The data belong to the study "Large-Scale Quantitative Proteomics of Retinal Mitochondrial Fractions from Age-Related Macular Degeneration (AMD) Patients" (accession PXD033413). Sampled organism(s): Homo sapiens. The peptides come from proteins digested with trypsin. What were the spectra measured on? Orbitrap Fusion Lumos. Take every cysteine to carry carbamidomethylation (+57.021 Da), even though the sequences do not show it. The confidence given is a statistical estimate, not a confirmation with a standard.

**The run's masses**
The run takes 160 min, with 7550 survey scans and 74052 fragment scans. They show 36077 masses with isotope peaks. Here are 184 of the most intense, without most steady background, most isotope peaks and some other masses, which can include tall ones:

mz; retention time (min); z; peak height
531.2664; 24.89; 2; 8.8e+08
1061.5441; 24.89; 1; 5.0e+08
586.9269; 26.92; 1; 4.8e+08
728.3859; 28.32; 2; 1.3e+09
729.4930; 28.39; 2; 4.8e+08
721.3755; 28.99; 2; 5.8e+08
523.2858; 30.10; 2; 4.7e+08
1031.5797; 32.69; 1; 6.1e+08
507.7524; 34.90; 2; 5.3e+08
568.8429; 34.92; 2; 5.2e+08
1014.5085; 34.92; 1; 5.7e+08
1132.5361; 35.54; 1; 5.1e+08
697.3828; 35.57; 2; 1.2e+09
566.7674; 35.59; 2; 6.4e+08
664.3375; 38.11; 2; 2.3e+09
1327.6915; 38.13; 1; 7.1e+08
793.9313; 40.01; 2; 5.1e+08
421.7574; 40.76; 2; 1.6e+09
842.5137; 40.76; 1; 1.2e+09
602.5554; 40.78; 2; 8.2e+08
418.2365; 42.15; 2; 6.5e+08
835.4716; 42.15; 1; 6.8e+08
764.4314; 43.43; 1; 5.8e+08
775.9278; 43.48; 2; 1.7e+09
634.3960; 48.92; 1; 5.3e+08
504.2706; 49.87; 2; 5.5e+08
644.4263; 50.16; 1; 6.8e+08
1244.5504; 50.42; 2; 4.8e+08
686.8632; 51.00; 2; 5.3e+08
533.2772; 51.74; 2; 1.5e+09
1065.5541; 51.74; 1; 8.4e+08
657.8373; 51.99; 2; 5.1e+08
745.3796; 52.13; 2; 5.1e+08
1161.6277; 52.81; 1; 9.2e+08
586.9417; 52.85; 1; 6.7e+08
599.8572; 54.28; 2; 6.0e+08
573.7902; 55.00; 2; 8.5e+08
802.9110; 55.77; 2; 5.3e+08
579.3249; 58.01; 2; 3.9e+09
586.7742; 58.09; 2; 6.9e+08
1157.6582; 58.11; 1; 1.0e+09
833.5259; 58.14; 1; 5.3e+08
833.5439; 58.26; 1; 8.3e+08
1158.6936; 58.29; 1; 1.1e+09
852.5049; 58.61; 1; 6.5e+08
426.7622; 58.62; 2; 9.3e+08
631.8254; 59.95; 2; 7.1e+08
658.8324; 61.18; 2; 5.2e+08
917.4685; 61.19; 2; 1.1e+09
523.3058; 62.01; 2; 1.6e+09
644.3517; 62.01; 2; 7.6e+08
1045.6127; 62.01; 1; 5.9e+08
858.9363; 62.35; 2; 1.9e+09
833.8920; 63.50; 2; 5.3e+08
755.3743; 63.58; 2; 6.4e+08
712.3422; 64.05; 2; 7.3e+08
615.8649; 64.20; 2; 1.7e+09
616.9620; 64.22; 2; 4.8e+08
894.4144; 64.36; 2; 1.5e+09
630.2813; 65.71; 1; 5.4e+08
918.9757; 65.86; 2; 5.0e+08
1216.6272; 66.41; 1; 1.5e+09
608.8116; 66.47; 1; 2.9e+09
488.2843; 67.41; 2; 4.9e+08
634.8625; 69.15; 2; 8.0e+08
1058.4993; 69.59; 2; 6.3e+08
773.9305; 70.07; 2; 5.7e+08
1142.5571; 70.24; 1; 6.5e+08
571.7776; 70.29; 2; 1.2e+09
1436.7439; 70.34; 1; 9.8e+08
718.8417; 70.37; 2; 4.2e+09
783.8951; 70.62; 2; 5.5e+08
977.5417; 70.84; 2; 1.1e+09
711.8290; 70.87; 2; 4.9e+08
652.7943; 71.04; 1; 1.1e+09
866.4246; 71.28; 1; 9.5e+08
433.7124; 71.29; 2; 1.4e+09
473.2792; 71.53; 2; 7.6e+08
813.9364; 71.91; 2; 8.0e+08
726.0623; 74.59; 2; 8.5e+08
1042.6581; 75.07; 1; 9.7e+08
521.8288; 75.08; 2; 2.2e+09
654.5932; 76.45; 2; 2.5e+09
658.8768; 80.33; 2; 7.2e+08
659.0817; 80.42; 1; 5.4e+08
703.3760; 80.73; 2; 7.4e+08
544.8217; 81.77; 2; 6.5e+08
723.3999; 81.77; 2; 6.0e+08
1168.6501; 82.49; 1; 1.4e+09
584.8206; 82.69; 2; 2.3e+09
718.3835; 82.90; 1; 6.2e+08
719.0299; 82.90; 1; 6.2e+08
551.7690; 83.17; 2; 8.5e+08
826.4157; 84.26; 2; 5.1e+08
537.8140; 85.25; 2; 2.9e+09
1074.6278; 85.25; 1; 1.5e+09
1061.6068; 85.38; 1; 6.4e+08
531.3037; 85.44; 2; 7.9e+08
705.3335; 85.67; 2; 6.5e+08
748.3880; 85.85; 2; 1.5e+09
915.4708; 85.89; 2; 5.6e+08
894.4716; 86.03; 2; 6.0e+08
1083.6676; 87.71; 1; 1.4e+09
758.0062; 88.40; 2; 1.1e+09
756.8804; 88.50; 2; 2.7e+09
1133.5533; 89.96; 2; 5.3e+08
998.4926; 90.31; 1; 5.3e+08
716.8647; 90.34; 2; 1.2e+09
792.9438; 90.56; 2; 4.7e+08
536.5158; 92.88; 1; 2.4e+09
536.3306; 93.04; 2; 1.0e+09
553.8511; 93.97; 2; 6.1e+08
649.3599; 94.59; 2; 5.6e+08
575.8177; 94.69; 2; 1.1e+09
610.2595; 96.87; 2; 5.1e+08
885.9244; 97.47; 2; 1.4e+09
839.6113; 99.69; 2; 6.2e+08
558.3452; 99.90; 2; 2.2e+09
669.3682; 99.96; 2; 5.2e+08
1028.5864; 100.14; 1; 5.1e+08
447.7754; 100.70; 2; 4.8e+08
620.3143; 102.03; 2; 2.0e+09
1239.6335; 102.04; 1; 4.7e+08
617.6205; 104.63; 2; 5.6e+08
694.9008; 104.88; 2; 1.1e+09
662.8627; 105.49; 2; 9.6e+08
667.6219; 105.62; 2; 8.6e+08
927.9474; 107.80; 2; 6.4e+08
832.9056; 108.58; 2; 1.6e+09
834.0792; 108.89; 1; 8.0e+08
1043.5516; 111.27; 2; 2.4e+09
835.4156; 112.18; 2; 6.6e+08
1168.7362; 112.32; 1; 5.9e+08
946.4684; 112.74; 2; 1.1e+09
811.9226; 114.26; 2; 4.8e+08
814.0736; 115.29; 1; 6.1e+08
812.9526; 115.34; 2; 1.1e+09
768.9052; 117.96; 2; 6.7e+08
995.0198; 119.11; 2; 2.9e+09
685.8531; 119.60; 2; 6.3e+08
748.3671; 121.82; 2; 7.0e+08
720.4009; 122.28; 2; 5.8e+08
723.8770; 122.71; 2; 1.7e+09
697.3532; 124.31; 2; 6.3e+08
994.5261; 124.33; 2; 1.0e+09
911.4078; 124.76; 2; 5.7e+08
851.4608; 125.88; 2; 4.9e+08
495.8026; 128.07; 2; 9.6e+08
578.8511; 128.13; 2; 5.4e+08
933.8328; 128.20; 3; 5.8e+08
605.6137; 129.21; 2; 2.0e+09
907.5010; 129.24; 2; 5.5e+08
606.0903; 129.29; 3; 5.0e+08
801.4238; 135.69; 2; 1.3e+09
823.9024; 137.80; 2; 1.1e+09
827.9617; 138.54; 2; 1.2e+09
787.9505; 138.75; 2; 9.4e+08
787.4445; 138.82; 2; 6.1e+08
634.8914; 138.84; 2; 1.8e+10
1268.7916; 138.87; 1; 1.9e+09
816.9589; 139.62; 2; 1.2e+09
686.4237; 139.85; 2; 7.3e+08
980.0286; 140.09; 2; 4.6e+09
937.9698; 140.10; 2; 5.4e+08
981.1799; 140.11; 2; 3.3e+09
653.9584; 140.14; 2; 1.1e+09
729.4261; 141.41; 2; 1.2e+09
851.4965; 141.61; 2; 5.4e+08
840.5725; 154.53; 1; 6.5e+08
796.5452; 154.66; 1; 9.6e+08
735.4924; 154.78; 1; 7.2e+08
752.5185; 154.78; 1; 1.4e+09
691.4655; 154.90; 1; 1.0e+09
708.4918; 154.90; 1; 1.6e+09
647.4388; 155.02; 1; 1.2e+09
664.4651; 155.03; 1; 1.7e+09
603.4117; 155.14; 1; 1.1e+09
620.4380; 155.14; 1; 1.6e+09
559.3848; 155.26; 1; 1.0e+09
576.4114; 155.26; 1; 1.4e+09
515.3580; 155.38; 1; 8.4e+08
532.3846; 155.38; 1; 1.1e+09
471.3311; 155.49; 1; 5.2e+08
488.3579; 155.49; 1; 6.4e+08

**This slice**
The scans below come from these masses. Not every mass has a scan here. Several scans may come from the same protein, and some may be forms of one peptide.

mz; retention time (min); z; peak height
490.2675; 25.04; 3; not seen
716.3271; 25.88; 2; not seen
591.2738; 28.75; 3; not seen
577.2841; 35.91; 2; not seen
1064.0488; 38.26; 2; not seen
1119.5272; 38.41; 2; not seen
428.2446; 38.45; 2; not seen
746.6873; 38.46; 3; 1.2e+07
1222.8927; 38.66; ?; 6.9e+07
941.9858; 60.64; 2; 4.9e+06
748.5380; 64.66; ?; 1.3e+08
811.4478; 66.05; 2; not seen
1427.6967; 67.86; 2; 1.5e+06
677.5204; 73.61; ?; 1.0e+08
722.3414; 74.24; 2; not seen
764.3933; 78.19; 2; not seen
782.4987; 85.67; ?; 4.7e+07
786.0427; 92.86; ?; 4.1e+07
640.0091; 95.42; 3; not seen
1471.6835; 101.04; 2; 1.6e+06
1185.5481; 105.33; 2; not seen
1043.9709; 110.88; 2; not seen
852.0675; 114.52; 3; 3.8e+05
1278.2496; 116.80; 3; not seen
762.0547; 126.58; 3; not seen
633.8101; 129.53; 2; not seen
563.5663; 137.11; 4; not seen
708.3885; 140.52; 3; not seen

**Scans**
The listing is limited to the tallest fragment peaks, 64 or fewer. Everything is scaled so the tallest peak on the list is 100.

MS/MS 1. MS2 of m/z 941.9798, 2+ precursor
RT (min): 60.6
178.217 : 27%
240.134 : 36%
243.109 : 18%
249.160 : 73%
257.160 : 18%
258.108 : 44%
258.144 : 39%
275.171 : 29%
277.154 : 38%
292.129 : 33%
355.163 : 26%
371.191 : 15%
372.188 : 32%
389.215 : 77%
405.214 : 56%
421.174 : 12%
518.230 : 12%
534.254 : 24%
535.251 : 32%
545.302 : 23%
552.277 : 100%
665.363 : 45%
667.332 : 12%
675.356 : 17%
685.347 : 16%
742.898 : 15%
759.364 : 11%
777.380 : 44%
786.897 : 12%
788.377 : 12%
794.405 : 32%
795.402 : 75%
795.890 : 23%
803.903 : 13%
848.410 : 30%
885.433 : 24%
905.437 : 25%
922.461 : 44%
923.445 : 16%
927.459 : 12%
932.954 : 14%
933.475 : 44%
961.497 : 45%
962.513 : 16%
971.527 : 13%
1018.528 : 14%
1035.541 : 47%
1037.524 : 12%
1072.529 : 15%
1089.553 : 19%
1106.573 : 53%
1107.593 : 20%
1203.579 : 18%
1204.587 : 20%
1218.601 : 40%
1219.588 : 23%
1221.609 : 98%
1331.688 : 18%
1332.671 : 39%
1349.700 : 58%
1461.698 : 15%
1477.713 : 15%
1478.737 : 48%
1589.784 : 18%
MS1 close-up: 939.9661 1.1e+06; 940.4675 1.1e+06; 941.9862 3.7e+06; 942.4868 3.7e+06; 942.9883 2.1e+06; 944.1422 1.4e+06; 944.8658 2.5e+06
Match: LYQEKDALQEIYNQK (0.99)
Source protein: 1-acyl-sn-glycerol-3-phosphate acyltransferase gamma (AGPAT3, Q9NRZ7)
Marked peaks: 243.109: int(NQ), 249.160: a2, 257.160: y2-H2O, 258.108: int(QE), 258.144: y2-NH3, 275.171: y2, 277.154: b2, 292.129: int(YQ), 371.191: int(LQE), 372.188: y3-NH3, 389.215: y3, 405.214: b3, 421.174: int(YQE), 534.254: b4, 535.251: y4-NH3, 552.277: y4, 665.363: y5, 675.356: y11^2, 759.364: b6-H2O, 777.380: b6, 794.405: y6, 795.402: y13-NH3^2, 795.890: b13-H2O^2, 803.903: y13^2, 848.410: b7, 885.433: y14^2, 905.437: y7-NH3, 922.461: y7, 933.475: parent-NH3^2, 961.497: b8, 1018.528: y8-NH3, 1035.541: y8, 1072.529: b9-NH3, 1089.553: b9, 1106.573: y9, 1203.579: y10-H2O, 1204.587: y10-NH3, 1218.601: b10, 1221.609: y10, 1331.688: b11, 1332.671: y11-NH3, 1349.700: y11, 1461.698: y12-NH3, 1477.713: b12-NH3, 1478.737: y12, 1589.784: y13-NH3

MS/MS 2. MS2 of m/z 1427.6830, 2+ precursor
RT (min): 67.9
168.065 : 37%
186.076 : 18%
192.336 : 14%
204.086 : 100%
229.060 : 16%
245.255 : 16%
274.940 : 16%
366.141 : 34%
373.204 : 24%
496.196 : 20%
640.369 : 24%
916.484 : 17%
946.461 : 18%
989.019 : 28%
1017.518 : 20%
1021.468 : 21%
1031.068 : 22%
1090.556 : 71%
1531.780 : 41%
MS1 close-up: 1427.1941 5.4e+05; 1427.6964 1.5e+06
Match: ALAYGEKNLTFEGPLPEK plus an N-glycan near 876 Da; its composition is open, taking the precursor as the M+1 isotope peak (0.90)
Source protein: Sialate O-acetylesterase (SIAE, Q9HAT2)
Marked peaks: 168.065: oxonium HexNAc-2H2O, 186.076: oxonium HexNAc-H2O, 204.086: oxonium HexNAc, 366.141: oxonium HexHexNAc, 373.204: y3, 640.369: y6, 916.484: y8, 989.019: Y0^2, 1017.518: y9, 1090.556: Y1^2

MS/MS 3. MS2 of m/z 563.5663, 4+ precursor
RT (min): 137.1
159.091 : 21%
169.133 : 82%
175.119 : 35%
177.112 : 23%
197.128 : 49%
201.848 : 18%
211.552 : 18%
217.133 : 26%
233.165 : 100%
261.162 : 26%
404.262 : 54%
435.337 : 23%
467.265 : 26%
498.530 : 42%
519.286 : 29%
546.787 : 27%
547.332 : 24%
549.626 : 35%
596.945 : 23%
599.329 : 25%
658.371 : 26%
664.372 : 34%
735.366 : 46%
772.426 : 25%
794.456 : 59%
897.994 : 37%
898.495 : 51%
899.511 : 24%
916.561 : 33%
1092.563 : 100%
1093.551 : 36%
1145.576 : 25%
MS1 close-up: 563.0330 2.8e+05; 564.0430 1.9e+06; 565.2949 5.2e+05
Match: LFPVAYNLIKPFLSEDTRK (0.90)
Source protein: SEC14-like protein 2 (SEC14L2, O76054)
Marked peaks: 169.133: int(PV-CO), 197.128: int(PV), 233.165: a2, 261.162: b2, 404.262: y3, 498.530: y17^4, 519.286: y4, 546.787: y9^2, 658.371: y11-H2O^2, 664.372: y17^3, 735.366: y6, 772.426: y13-NH3^2, 897.994: y15^2, 898.495: y15^2 M+1, 1092.563: y9

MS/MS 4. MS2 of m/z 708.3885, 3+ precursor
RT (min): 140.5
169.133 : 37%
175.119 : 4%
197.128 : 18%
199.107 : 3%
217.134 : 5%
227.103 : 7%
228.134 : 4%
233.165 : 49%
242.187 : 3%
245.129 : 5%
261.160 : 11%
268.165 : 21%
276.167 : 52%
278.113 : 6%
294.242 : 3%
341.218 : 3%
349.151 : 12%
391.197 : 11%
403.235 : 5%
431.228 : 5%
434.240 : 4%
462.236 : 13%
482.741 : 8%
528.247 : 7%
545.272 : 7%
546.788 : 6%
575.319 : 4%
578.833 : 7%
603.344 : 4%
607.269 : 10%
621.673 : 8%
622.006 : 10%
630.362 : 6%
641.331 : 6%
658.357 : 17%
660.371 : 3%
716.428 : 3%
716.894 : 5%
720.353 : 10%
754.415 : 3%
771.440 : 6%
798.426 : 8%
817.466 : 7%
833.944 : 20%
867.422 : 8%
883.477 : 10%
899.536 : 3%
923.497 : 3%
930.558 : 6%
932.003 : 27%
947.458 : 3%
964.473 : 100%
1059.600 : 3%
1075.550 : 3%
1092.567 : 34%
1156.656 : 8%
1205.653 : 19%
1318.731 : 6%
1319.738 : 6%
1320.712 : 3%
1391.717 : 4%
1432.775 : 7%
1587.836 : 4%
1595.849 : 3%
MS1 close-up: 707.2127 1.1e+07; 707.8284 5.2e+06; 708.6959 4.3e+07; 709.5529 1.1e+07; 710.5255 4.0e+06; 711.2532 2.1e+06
Compared with scan 3, this peptide measures about 128.09 Da lighter. Recurring here: that scan's b2. Moved by the same mass, divided by the ion's charge: scan 3's y3 to 276.167 (y2 here), y4 to 391.197 (y3 here), y6 to 607.269 (y5 here), y9 to 964.473 (y8 here), y9^2 to 482.741 (y8^2 here).
Match: LFPVAYNLIKPFLSEDTR (0.99)
Source protein: SEC14-like protein 2 (SEC14L2, O76054)
Marked peaks: 169.133: int(PV-CO), 175.119: y1, 197.128: int(PV), 217.134: int(FP-CO), 228.134: int(NL), 233.165: a2, 242.187: int(IK), 245.129: int(FP), 261.160: b2, 268.165: int(PVA), 276.167: y2, 278.113: int(YN), 341.218: int(NLI), 349.151: int(AYN), 391.197: y3, 431.228: int(PVAY), 462.236: int(AYNL), 482.741: y8^2, 545.272: int(PVAYN), 546.788: y9^2, 607.269: y5, 621.673: y16^3, 622.006: y16^3 M+1, 658.357: int(PVAYNL), 716.894: y12^2, 720.353: y6, 798.426: y13^2, 833.944: y14^2, 867.422: y7, 883.477: y15^2, 923.497: y16-NH3^2, 932.003: y16^2, 964.473: y8, 1075.550: y9-NH3, 1092.567: y9, 1205.653: y10, 1318.731: y11, 1319.738: y11 M+1, 1432.775: y12, 1595.849: y13
Likely co-fragmented peptide: FIPEITISDILR, 2+, precursor 708.91. Ions: 603.344: y5, 716.428: y6, 930.558: y8, 1059.600: y9, 1156.656: y10

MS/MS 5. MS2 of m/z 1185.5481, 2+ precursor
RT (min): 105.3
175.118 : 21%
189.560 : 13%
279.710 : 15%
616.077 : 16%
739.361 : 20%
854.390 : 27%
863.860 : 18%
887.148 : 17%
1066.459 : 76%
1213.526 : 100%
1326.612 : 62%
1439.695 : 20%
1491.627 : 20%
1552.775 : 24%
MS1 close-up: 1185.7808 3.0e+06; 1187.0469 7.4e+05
Match: TSGNVEDDLIIFPDDCEFKR (0.90)
Source protein: Proteasomal ubiquitin receptor ADRM1 (ADRM1, Q16186)
Marked peaks: 175.118: y1, 1066.459: y8, 1213.526: y9, 1326.612: y10, 1439.695: y11, 1552.775: y12

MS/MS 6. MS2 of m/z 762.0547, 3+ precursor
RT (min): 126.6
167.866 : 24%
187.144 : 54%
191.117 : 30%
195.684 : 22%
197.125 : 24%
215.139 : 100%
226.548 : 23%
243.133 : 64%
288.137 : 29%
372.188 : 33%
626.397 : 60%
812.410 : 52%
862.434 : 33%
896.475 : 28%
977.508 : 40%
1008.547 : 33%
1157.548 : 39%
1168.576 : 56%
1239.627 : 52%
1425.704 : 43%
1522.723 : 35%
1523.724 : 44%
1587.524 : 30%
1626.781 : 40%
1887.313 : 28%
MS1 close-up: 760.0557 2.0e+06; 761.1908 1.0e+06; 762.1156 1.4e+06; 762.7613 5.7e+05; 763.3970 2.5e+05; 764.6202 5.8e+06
Match: ELFASLTPWACGSHTPLLAGR (0.90)
Source protein: TBC1 domain family member 9B (TBC1D9B, Q66K14)
Marked peaks: 215.139: a2, 243.133: b2, 372.188: b3-H2O, 626.397: y6, 812.410: y15^2, 1008.547: y10, 1168.576: y11, 1239.627: y12, 1425.704: y13

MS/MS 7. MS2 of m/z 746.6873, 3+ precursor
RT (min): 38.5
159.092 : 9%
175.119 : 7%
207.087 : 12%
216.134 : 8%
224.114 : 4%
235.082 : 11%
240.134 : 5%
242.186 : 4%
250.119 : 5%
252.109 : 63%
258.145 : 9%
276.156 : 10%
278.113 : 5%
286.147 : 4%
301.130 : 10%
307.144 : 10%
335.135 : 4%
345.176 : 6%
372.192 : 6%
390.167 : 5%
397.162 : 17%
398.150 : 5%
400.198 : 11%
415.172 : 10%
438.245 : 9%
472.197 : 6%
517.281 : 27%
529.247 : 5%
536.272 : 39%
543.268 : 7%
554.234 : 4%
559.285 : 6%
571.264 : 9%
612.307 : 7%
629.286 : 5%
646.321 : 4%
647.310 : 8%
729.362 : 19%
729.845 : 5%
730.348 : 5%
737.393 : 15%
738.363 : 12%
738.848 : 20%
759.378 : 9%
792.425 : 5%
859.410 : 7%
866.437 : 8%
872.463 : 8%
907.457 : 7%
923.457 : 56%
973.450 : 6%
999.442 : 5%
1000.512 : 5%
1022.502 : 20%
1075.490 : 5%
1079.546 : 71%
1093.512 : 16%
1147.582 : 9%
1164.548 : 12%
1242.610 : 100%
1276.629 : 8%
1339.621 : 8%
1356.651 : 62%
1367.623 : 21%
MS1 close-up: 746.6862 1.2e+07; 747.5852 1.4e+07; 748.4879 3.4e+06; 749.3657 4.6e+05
Match: KLGEMWNNTAADDKQPYEK (0.99)
Source protein: High mobility group protein B1 (HMGB1, P09429)
Marked peaks: 159.092: Imm-W, 242.186: b2, 258.145: y2-H2O, 276.156: y2, 529.247: b9-NH3^2, 536.272: y4, 559.285: b5, 646.321: y5-H2O, 647.310: y5-NH3, 792.425: y6, 859.410: b7, 907.457: y7, 973.450: b8, 1075.490: y9-H2O, 1093.512: y9, 1164.548: y10
Likely co-fragmented peptide: HNYGVGESFTVQR, 2+, precursor 747.36. Ions: 175.119: y1, 252.109: b2, 415.172: b3, 571.264: b5, 737.393: y6, 866.437: y7, 923.457: y8, 1079.546: y10, 1242.610: y11, 1356.651: y12

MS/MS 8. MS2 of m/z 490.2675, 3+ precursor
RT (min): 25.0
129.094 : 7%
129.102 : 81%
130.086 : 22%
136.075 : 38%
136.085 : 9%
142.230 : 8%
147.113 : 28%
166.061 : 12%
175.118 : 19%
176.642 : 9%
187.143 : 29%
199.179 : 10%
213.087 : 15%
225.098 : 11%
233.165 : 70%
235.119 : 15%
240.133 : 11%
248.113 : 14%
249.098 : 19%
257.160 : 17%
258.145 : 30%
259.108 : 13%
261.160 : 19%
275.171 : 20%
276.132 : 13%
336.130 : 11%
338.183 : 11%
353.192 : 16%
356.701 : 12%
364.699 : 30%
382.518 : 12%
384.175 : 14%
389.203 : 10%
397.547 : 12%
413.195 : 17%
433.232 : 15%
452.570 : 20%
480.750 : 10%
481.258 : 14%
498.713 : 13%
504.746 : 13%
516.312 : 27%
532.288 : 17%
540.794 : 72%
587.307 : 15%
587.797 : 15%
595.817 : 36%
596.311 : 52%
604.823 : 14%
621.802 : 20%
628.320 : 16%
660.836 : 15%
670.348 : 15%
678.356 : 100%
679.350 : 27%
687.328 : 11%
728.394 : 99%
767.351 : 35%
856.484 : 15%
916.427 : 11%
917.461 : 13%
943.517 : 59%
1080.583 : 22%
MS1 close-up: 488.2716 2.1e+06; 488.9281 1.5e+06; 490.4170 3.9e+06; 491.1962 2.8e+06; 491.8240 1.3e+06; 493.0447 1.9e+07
Match: IFQHSKPDLQQK (0.99)
Source protein: NBAS subunit of NRZ tethering complex (NBAS, A2RRP1)
Marked peaks: 129.102: y1-H2O, 130.086: y1-NH3, 147.113: y1, 213.087: int(PD), 225.098: int(HS), 233.165: a2, 257.160: y2-H2O, 258.145: y2-NH3, 261.160: b2, 275.171: y2, 276.132: int(FQ), 353.192: int(HSK), 364.699: y6^2, 413.195: int(FQH), 452.570: y11^3, 516.312: y4, 540.794: y9^2, 595.817: y10-H2O^2, 596.311: y10-NH3^2, 604.823: y10^2, 678.356: y11^2, 728.394: y6, 856.484: y7, 943.517: y8, 1080.583: y9

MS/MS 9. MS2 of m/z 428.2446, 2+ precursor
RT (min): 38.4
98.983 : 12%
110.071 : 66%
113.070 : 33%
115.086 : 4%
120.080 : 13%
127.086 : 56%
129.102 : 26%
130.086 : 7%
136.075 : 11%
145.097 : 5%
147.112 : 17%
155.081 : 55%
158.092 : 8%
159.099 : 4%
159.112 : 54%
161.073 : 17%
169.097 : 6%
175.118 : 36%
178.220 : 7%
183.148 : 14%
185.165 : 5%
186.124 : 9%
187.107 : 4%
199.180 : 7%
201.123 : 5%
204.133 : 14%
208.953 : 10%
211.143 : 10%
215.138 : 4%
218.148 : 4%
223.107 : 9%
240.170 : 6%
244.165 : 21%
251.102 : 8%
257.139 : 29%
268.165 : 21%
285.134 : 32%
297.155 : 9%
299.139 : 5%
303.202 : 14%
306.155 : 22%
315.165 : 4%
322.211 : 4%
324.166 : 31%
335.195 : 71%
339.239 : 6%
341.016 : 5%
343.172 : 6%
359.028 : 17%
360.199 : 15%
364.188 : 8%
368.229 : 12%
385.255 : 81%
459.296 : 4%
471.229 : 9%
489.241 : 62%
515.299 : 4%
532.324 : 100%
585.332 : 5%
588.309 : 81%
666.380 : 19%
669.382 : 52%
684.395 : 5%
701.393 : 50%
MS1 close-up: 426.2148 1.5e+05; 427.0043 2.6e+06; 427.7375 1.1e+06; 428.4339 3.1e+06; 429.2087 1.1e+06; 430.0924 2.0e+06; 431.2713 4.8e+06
Match: SVHFPLR (0.98)
Source protein: Bridge-like lipid transfer protein family member 1 (BLTP1, Q2LD37)
Marked peaks: 110.071: Imm-H, 120.080: Imm-F, 158.092: y1-NH3, 159.112: a2, 169.097: b2-H2O, 175.118: y1, 183.148: int(PL-CO), 187.107: b2, 211.143: int(PL), 257.139: int(HF-CO), 285.134: int(HF), 306.155: b3-H2O, 324.166: b3, 335.195: y5^2, 368.229: y3-NH3, 385.255: y3, 471.229: b4, 515.299: y4-NH3, 532.324: y4, 669.382: y5

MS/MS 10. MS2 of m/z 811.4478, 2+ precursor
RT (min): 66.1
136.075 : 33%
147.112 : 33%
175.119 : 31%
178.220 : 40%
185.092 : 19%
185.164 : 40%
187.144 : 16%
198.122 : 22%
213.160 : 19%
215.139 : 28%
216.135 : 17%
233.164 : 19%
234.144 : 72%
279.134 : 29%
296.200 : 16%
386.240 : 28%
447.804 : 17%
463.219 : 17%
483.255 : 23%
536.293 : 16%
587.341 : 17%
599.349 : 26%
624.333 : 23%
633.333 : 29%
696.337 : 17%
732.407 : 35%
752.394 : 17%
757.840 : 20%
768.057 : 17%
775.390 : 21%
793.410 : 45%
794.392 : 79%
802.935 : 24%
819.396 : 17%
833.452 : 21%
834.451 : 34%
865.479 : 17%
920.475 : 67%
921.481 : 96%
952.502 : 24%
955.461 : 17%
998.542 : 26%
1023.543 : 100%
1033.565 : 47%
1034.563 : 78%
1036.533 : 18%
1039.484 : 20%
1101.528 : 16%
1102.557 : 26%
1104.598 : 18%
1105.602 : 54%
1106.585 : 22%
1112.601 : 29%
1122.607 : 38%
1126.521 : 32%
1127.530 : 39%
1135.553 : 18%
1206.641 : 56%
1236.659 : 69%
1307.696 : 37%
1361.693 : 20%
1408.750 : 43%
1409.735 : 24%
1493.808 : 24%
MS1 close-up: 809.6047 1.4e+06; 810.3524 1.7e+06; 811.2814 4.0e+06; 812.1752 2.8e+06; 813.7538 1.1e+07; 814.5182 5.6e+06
Match: KSAVNVASIQNYLSK (0.98)
Source protein: NBAS subunit of NRZ tethering complex (NBAS, A2RRP1)
Marked peaks: 136.075: Imm-Y, 147.112: y1, 198.122: b2-H2O, 216.135: b2, 234.144: y2, 386.240: b4, 483.255: b5-NH3, 599.349: b6, 624.333: y5, 752.394: y6, 802.935: parent-NH3^2, 865.479: y7, 952.502: y8, 1023.543: y9, 1104.598: y10-H2O, 1105.602: y10-NH3, 1112.601: b11, 1122.607: y10, 1236.659: y11, 1493.808: y14
Likely co-fragmented peptide: VLTTTALSTVSSGVQR, 2+, precursor 810.45. Ions: 175.119: y1, 213.160: b2, 587.341: b6, 633.333: y6, 920.475: y9, 1033.565: y10

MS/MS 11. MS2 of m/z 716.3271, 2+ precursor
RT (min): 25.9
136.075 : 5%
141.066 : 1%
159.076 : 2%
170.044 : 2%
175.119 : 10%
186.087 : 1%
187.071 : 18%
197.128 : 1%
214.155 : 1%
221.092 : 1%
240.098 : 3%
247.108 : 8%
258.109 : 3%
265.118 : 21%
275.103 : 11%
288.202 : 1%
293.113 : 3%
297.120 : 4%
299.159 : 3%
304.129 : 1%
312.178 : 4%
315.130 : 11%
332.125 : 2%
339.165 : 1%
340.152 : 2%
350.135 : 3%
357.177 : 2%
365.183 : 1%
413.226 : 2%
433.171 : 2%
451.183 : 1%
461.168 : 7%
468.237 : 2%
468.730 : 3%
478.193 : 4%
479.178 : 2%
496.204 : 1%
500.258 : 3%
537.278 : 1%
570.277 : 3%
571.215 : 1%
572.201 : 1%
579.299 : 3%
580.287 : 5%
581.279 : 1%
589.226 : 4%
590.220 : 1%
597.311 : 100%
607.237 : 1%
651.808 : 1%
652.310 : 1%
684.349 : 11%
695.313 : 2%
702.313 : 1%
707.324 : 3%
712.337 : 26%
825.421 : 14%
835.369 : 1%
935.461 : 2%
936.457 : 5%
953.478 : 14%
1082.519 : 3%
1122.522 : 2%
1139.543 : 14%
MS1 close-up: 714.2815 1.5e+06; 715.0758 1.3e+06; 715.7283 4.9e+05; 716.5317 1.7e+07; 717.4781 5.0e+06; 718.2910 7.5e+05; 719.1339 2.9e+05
Match: EYGEQIDPSTHR (0.99)
Source protein: Protein canopy homolog 2 (CNPY2, Q9Y2B0)
Marked peaks: 136.075: Imm-Y, 159.076: int(GE-CO), 175.119: y1, 187.071: int(GE), 221.092: int(YG), 240.098: int(EQ-H2O), 258.109: int(EQ), 265.118: a2, 275.103: b2-H2O, 293.113: b2, 297.120: int(GEQ-H2O), 312.178: y2, 315.130: int(GEQ), 332.125: b3-H2O, 350.135: b3, 357.177: int(QID), 413.226: y3, 451.183: a4, 461.168: b4-H2O, 468.237: y8-H2O^2, 468.730: y8-NH3^2, 478.193: int(YGEQ), 479.178: b4, 500.258: y4, 570.277: y10^2, 579.299: y5-H2O, 580.287: y5-NH3, 589.226: b5-H2O, 597.311: y5, 607.237: b5, 651.808: y11^2, 652.310: y11^2 M+1, 695.313: y6-NH3, 702.313: b6-H2O, 707.324: parent-H2O^2, 712.337: y6, 825.421: y7, 935.461: y8-H2O, 936.457: y8-NH3, 953.478: y8, 1082.519: y9, 1122.522: y10-NH3, 1139.543: y10

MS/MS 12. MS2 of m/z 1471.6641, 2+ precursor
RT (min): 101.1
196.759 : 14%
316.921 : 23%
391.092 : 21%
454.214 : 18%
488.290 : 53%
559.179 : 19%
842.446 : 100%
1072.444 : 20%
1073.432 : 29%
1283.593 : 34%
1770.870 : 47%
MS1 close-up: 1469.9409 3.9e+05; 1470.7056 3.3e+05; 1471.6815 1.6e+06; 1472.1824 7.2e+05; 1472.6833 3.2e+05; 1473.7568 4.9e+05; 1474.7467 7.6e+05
Match: CDDSVGYFVEPCIVESKDPQEPIMK (0.60) or anything else (0.40)
Source protein: Delta-1-pyrroline-5-carboxylate dehydrogenase, mitochondrial (ALDH4A1, P30038), if the peptide is right
Marked peaks: 391.092: b3, 488.290: y4, 559.179: b5-H2O, 842.446: y7, 1770.870: y15

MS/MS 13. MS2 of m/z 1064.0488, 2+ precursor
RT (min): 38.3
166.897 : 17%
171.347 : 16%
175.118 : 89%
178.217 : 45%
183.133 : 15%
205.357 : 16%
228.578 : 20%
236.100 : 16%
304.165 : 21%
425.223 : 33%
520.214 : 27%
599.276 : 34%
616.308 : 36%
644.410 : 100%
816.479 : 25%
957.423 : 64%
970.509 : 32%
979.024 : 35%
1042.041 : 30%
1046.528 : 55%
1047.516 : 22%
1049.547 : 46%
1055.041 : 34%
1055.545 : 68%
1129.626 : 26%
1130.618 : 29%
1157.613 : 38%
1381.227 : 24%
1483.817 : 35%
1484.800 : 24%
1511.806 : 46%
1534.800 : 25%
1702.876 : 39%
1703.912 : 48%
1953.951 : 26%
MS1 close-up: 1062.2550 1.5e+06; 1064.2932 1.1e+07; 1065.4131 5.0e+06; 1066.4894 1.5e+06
Match: GNPRPAPSPSPVPGTVPGASER (0.90)
Source protein: Asc-type amino acid transporter 1 (SLC7A10, Q9NS82)
Marked peaks: 175.118: y1, 304.165: y2, 425.223: b4, 599.276: y6-NH3, 616.308: y6, 970.509: y10, 1055.041: parent-H2O^2, 1055.545: parent-NH3^2, 1157.613: b12, 1483.817: a16, 1511.806: b16, 1534.800: y16, 1702.876: y18

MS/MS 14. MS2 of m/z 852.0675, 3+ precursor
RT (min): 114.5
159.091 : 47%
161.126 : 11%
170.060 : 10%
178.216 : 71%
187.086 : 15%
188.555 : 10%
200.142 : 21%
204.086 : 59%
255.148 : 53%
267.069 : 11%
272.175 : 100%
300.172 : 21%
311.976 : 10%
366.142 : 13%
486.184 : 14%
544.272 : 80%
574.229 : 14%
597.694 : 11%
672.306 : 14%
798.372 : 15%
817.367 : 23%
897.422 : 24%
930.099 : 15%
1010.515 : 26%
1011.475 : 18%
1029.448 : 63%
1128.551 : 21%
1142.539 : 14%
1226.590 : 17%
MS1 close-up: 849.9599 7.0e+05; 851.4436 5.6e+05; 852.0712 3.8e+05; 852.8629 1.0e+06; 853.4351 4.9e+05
Match: WLSEPMFVDAHVIPDGTDPNDAK (0.60) or anything else (0.40)
Source protein: Semaphorin-3C (SEMA3C, Q99985), if the peptide is right
Marked peaks: 159.091: Imm-W, 272.175: a2, 300.172: b2, 486.184: int(PDGTD), 544.272: y5, 817.367: y8, 897.422: y17-NH3^2, 1011.475: y19-NH3^2, 1029.448: y10, 1142.539: y11

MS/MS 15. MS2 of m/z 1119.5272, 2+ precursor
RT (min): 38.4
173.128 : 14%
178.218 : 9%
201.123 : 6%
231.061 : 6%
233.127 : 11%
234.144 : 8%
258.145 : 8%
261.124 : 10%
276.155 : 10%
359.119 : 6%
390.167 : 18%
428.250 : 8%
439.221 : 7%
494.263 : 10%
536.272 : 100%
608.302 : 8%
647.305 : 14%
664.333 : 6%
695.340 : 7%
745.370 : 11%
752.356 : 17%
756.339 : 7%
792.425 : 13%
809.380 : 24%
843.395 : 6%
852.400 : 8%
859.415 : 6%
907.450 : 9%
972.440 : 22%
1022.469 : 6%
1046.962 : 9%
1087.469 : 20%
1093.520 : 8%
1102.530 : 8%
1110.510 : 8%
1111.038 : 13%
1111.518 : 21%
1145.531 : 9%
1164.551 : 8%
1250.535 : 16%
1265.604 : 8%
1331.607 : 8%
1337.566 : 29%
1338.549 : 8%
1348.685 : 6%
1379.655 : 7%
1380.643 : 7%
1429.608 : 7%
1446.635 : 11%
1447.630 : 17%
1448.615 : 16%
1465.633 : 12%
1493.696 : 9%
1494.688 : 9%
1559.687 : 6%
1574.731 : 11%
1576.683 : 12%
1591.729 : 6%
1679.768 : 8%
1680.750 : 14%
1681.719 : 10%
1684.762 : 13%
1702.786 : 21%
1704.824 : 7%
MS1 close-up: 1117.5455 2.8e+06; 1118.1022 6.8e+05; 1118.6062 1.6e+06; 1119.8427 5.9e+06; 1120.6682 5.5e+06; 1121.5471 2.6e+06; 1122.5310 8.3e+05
The same neutral mass as scan 7, at another charge and at about the same time. Shared peaks include that scan's b7, y2, y4, y6, y7, y9 and y10.
Match: KLGEMWNNTAADDKQPYEK (0.99)
Source protein: High mobility group protein B1 (HMGB1, P09429)
Marked peaks: 231.061: int(DD), 233.127: int(PY-CO), 258.145: y2-H2O, 261.124: int(PY), 276.155: y2, 390.167: int(PYE), 428.250: b4, 439.221: y3, 536.272: y4, 647.305: y5-NH3, 664.333: y5, 745.370: b6, 792.425: y6, 843.395: b15-NH3^2, 859.415: b7, 907.450: y7, 1022.469: y8, 1046.962: y18-NH3^2, 1093.520: y9, 1145.531: b10, 1164.551: y10, 1265.604: y11, 1331.607: b12, 1379.655: y12, 1429.608: b13-NH3, 1446.635: b13, 1447.630: b13 M+1, 1493.696: y13, 1494.688: y13 M+1, 1574.731: b14, 1679.768: y14, 1684.762: b15-H2O, 1702.786: b15

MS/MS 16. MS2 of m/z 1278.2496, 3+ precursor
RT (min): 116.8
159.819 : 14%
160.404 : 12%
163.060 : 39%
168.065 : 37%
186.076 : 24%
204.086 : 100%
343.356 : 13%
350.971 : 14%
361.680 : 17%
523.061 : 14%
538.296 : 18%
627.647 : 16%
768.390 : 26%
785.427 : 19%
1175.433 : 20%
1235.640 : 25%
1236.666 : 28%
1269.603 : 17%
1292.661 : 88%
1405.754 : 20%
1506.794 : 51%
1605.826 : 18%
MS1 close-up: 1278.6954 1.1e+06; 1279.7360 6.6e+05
Match: no peptide assigned

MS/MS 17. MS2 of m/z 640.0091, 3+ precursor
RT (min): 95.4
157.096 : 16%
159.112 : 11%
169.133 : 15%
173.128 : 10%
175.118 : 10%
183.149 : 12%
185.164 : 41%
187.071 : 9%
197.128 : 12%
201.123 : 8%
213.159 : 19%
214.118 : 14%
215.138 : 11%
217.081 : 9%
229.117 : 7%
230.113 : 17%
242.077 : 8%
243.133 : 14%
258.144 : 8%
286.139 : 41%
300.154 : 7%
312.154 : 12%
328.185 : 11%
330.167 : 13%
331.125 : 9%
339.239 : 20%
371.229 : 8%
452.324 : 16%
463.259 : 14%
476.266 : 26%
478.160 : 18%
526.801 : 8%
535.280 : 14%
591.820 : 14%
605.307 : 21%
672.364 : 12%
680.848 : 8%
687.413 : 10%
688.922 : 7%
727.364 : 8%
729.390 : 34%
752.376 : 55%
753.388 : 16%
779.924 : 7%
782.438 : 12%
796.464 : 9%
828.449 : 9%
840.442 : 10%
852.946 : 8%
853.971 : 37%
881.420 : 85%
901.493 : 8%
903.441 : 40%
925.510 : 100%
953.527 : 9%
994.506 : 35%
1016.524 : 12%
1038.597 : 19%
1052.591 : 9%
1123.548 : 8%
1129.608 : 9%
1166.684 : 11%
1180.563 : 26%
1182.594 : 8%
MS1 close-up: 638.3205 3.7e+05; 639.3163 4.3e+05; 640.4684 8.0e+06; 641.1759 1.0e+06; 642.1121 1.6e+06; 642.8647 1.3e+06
Match: VNFTVEVLLPDKASEEK (0.90)
Source protein: SEC14-like protein 2 (SEC14L2, O76054)
Marked peaks: 214.118: b2, 258.144: y2-H2O, 903.441: y8, 1016.524: y9, 1129.608: y10
Likely co-fragmented peptide: VLDSGAPIKIPVGPETLGR, 3+, precursor 640.37. Ions: 175.118: y1, 213.159: b2, 328.185: b3, 672.364: y6, 729.390: y7, 925.510: y9, 1038.597: y10, 1166.684: y11

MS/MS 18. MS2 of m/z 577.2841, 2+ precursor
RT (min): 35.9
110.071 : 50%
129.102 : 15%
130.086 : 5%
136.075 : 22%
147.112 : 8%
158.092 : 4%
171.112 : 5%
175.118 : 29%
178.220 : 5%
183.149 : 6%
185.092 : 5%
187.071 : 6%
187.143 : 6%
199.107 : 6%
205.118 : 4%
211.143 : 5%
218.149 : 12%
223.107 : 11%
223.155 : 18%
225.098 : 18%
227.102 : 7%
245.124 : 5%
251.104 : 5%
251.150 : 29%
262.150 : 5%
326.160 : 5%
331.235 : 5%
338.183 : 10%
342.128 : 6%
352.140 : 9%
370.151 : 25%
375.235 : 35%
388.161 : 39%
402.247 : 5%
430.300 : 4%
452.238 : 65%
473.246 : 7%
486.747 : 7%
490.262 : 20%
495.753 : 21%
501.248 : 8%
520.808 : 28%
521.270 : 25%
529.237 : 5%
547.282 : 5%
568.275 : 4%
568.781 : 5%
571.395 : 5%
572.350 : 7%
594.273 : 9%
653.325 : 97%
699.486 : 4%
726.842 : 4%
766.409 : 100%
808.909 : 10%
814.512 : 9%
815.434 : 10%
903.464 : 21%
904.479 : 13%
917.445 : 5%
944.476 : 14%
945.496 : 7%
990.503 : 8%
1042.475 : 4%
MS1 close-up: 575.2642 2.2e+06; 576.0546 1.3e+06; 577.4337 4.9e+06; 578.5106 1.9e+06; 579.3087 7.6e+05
Match: YSHLYDLSR (0.99)
Source protein: NBAS subunit of NRZ tethering complex (NBAS, A2RRP1)
Marked peaks: 110.071: Imm-H, 136.075: Imm-Y, 158.092: y1-NH3, 175.118: y1, 223.107: a2, 223.155: int(HL-CO), 225.098: int(SH), 245.124: y2-NH3, 251.104: b2, 251.150: int(HL), 262.150: y2, 338.183: int(SHL), 370.151: b3-H2O, 375.235: y3, 388.161: b3, 452.238: y7^2, 486.747: y8-H2O^2, 490.262: y4, 495.753: y8^2, 501.248: b4, 529.237: int(HLYD), 568.275: parent-H2O^2, 568.781: parent-H2O^2 M+1, 653.325: y5, 766.409: y6, 903.464: y7, 990.503: y8

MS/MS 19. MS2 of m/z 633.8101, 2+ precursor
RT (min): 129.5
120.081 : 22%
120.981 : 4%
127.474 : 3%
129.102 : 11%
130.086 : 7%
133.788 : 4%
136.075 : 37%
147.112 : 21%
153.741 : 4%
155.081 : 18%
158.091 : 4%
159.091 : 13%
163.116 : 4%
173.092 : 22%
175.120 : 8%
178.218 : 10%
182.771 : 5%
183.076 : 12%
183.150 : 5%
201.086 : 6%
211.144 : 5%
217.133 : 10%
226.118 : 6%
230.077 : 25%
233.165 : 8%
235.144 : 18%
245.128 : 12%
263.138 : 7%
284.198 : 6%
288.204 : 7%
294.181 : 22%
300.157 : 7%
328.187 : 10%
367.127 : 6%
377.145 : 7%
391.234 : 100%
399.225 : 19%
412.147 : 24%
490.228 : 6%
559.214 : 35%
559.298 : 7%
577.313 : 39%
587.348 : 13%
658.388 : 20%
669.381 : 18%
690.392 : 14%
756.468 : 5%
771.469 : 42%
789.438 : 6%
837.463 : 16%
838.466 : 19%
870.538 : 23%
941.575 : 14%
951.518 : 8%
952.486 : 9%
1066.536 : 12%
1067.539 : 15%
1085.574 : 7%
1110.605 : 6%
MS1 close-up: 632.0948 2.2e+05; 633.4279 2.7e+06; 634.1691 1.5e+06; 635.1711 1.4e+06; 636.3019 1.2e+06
Match: AEDIEQMRFK (0.90)
Source protein: TBC1 domain family member 9B (TBC1D9B, Q66K14)
Marked peaks: 120.081: Imm-F, 129.102: y1-H2O, 130.086: y1-NH3, 147.112: y1, 173.092: a2, 183.076: b2-H2O, 201.086: b2, 294.181: y2, 951.518: y7, 1066.536: y8, 1067.539: y8 M+1

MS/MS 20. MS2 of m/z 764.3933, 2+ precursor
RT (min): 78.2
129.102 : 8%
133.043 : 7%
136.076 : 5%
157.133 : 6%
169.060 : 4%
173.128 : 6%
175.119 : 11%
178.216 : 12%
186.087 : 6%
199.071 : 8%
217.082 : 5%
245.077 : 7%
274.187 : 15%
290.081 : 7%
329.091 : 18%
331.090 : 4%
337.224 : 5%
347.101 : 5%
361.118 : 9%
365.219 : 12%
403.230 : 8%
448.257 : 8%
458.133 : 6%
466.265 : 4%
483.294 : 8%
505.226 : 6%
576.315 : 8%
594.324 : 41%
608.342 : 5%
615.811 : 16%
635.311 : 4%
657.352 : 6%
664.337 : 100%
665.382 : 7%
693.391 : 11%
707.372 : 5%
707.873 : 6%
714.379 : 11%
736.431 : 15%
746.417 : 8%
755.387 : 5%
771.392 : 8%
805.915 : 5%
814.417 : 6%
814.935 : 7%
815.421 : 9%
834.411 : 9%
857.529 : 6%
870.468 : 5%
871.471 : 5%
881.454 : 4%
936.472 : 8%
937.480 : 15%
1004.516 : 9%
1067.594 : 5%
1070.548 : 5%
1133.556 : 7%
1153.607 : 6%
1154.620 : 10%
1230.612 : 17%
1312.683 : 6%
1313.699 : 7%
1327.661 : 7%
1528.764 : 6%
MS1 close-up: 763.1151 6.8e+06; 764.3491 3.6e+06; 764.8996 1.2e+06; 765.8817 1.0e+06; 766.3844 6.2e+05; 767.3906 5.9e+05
Match: SIPPEGLAQSELMR (0.99)
Source protein: Phenylalanine--tRNA ligase alpha subunit (FARSA, Q9Y285)
Marked peaks: 173.128: a2, 175.119: y1, 615.811: y11^2, 635.311: y5, 664.337: y12^2, 755.387: parent-H2O^2, 834.411: y7, 1004.516: y9, 1133.556: y10, 1230.612: y11, 1327.661: y12

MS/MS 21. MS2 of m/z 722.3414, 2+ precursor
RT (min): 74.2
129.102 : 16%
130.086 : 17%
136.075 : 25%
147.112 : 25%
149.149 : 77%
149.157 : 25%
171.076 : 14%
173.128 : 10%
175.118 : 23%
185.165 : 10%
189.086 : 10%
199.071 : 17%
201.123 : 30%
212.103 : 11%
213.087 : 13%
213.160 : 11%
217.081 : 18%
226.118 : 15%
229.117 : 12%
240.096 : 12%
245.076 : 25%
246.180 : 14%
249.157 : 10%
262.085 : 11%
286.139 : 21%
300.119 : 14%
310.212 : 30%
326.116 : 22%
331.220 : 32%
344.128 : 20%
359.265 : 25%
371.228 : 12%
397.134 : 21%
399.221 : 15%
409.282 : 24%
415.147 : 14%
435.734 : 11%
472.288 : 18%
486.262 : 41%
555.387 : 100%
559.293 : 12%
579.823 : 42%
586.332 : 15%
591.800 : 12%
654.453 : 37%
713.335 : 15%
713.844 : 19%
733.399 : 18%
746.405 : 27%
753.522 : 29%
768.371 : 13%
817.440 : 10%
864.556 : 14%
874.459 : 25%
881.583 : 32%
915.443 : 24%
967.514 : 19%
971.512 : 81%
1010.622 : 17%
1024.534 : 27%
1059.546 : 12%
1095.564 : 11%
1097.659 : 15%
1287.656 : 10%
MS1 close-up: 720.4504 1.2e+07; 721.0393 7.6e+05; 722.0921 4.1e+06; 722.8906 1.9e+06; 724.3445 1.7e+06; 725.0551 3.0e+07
Match: CTSAGPHFNPLSR (0.90)
Source protein: Superoxide dismutase [Cu-Zn] (SOD1, P00441)
Marked peaks: 175.118: y1, 262.085: b2, 435.734: y7^2, 472.288: y4, 586.332: y5, 591.800: y11^2, 713.335: parent-H2O^2, 733.399: y6, 967.514: y8, 1024.534: y9, 1095.564: y10

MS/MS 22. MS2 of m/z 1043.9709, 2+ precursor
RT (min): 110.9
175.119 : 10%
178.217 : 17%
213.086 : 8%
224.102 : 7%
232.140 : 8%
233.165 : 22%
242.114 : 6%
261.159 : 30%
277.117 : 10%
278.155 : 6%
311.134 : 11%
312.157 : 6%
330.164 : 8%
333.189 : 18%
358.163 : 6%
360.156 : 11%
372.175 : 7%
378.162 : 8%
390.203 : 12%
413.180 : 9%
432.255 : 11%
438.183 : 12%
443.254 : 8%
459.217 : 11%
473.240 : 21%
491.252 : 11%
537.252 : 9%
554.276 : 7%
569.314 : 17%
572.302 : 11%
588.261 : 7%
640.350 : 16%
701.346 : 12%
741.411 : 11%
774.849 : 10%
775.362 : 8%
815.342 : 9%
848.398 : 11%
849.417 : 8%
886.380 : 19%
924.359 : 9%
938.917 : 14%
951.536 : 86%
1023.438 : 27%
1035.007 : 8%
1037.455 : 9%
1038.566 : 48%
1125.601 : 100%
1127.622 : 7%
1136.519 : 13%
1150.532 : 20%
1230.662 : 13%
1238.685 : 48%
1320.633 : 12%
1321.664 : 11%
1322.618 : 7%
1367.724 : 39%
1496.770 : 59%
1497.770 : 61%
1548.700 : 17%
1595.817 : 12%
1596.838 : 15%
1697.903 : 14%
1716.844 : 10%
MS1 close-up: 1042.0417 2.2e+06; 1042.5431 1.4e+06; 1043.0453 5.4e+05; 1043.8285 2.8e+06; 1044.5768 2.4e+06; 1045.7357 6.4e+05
Match: [-17.0265]-QVPGSSPEWLHAYDVCMK (0.90)
Source protein: NBAS subunit of NRZ tethering complex (NBAS, A2RRP1)
Marked peaks: 278.155: y2, 438.183: y3, 537.252: y4, 774.849: y12^2, 815.342: y6, 886.380: y7, 938.917: y16^2, 1023.438: y8, 1136.519: y9, 1322.618: y10, 1548.700: y12
Likely co-fragmented peptide: LFETVEELSSPLTAHVTGR, 2+, precursor 1043.54. Ions: 175.119: y1, 232.140: y2, 261.159: b2, 333.189: y3, 390.203: b3, 432.255: y4, 491.252: b4, 569.314: y5, 640.350: y6, 848.398: b7, 951.536: y9, 1038.566: y10, 1125.601: y11, 1238.685: y12, 1367.724: y13, 1496.770: y14

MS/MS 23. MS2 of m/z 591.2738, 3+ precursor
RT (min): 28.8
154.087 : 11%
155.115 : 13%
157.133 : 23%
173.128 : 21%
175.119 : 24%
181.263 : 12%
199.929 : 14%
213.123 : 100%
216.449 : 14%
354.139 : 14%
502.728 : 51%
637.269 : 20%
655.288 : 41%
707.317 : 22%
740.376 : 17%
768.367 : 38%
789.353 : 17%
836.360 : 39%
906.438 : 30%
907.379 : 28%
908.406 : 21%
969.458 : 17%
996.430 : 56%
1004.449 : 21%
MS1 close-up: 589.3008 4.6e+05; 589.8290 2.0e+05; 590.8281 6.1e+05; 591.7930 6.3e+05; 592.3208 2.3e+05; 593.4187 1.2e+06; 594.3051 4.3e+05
Match: MIHDTGIPAECQSGQK (0.90)
Source protein: Bridge-like lipid transfer protein family member 1 (BLTP1, Q2LD37)
Marked peaks: 354.139: int(HDT), 502.728: y9^2, 655.288: b6, 707.317: y6, 740.376: a7, 768.367: b7, 836.360: y7, 1004.449: y9

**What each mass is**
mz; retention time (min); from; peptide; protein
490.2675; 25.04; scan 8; IFQHSKPDLQQK; NBAS
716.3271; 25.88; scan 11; EYGEQIDPSTHR; CNPY2
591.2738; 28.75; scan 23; MIHDTGIPAECQSGQK; BLTP1
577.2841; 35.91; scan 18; YSHLYDLSR; NBAS
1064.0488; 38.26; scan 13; GNPRPAPSPSPVPGTVPGASER; SLC7A10
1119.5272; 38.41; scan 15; KLGEMWNNTAADDKQPYEK; HMGB1
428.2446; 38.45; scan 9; SVHFPLR; BLTP1
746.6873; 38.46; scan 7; KLGEMWNNTAADDKQPYEK; HMGB1
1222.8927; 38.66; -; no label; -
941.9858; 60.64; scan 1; LYQEKDALQEIYNQK; AGPAT3
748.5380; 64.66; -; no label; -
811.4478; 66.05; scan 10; KSAVNVASIQNYLSK; NBAS
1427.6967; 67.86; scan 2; ALAYGEKNLTFEGPLPEK plus an N-glycan near 876 Da; its composition is open, taking the precursor as the M+1 isotope peak; SIAE
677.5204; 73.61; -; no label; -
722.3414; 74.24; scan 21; CTSAGPHFNPLSR; SOD1
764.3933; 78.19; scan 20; SIPPEGLAQSELMR; FARSA
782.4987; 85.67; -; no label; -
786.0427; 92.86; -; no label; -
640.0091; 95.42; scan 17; VNFTVEVLLPDKASEEK; SEC14L2
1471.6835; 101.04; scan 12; CDDSVGYFVEPCIVESKDPQEPIMK (uncertain); ALDH4A1, if the peptide is right
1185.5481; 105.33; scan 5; TSGNVEDDLIIFPDDCEFKR; ADRM1
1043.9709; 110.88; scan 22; [-17.0265]-QVPGSSPEWLHAYDVCMK; NBAS
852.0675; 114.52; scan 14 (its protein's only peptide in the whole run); WLSEPMFVDAHVIPDGTDPNDAK (uncertain); SEMA3C, if the peptide is right (rests on one peptide)
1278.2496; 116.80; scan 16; no label; -
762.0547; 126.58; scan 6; ELFASLTPWACGSHTPLLAGR; TBC1D9B
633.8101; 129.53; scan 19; AEDIEQMRFK; TBC1D9B
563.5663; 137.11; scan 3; LFPVAYNLIKPFLSEDTRK; SEC14L2
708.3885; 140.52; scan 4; LFPVAYNLIKPFLSEDTR; SEC14L2

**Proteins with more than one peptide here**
- Scans 3, 4 and 17: 3 peptides of SEC14-like protein 2 (SEC14L2, O76054). These scans cover residues 197-215 and 377-393 of its 403 residues.
- Scans 6 and 19: 2 peptides of TBC1 domain family member 9B (TBC1D9B, Q66K14). These scans cover residues 779-788 and 866-886 of its 1250 residues.
- Scans 8, 10, 18 and 22: 4 peptides of NBAS subunit of NRZ tethering complex (NBAS, A2RRP1). These scans cover residues 563-577, 972-983, 1865-1882 and 1987-1995 of its 2371 residues.
- Scans 9 and 23: 2 peptides of Bridge-like lipid transfer protein family member 1 (BLTP1, Q2LD37). These scans cover residues 616-631 and 2078-2084 of its 5005 residues.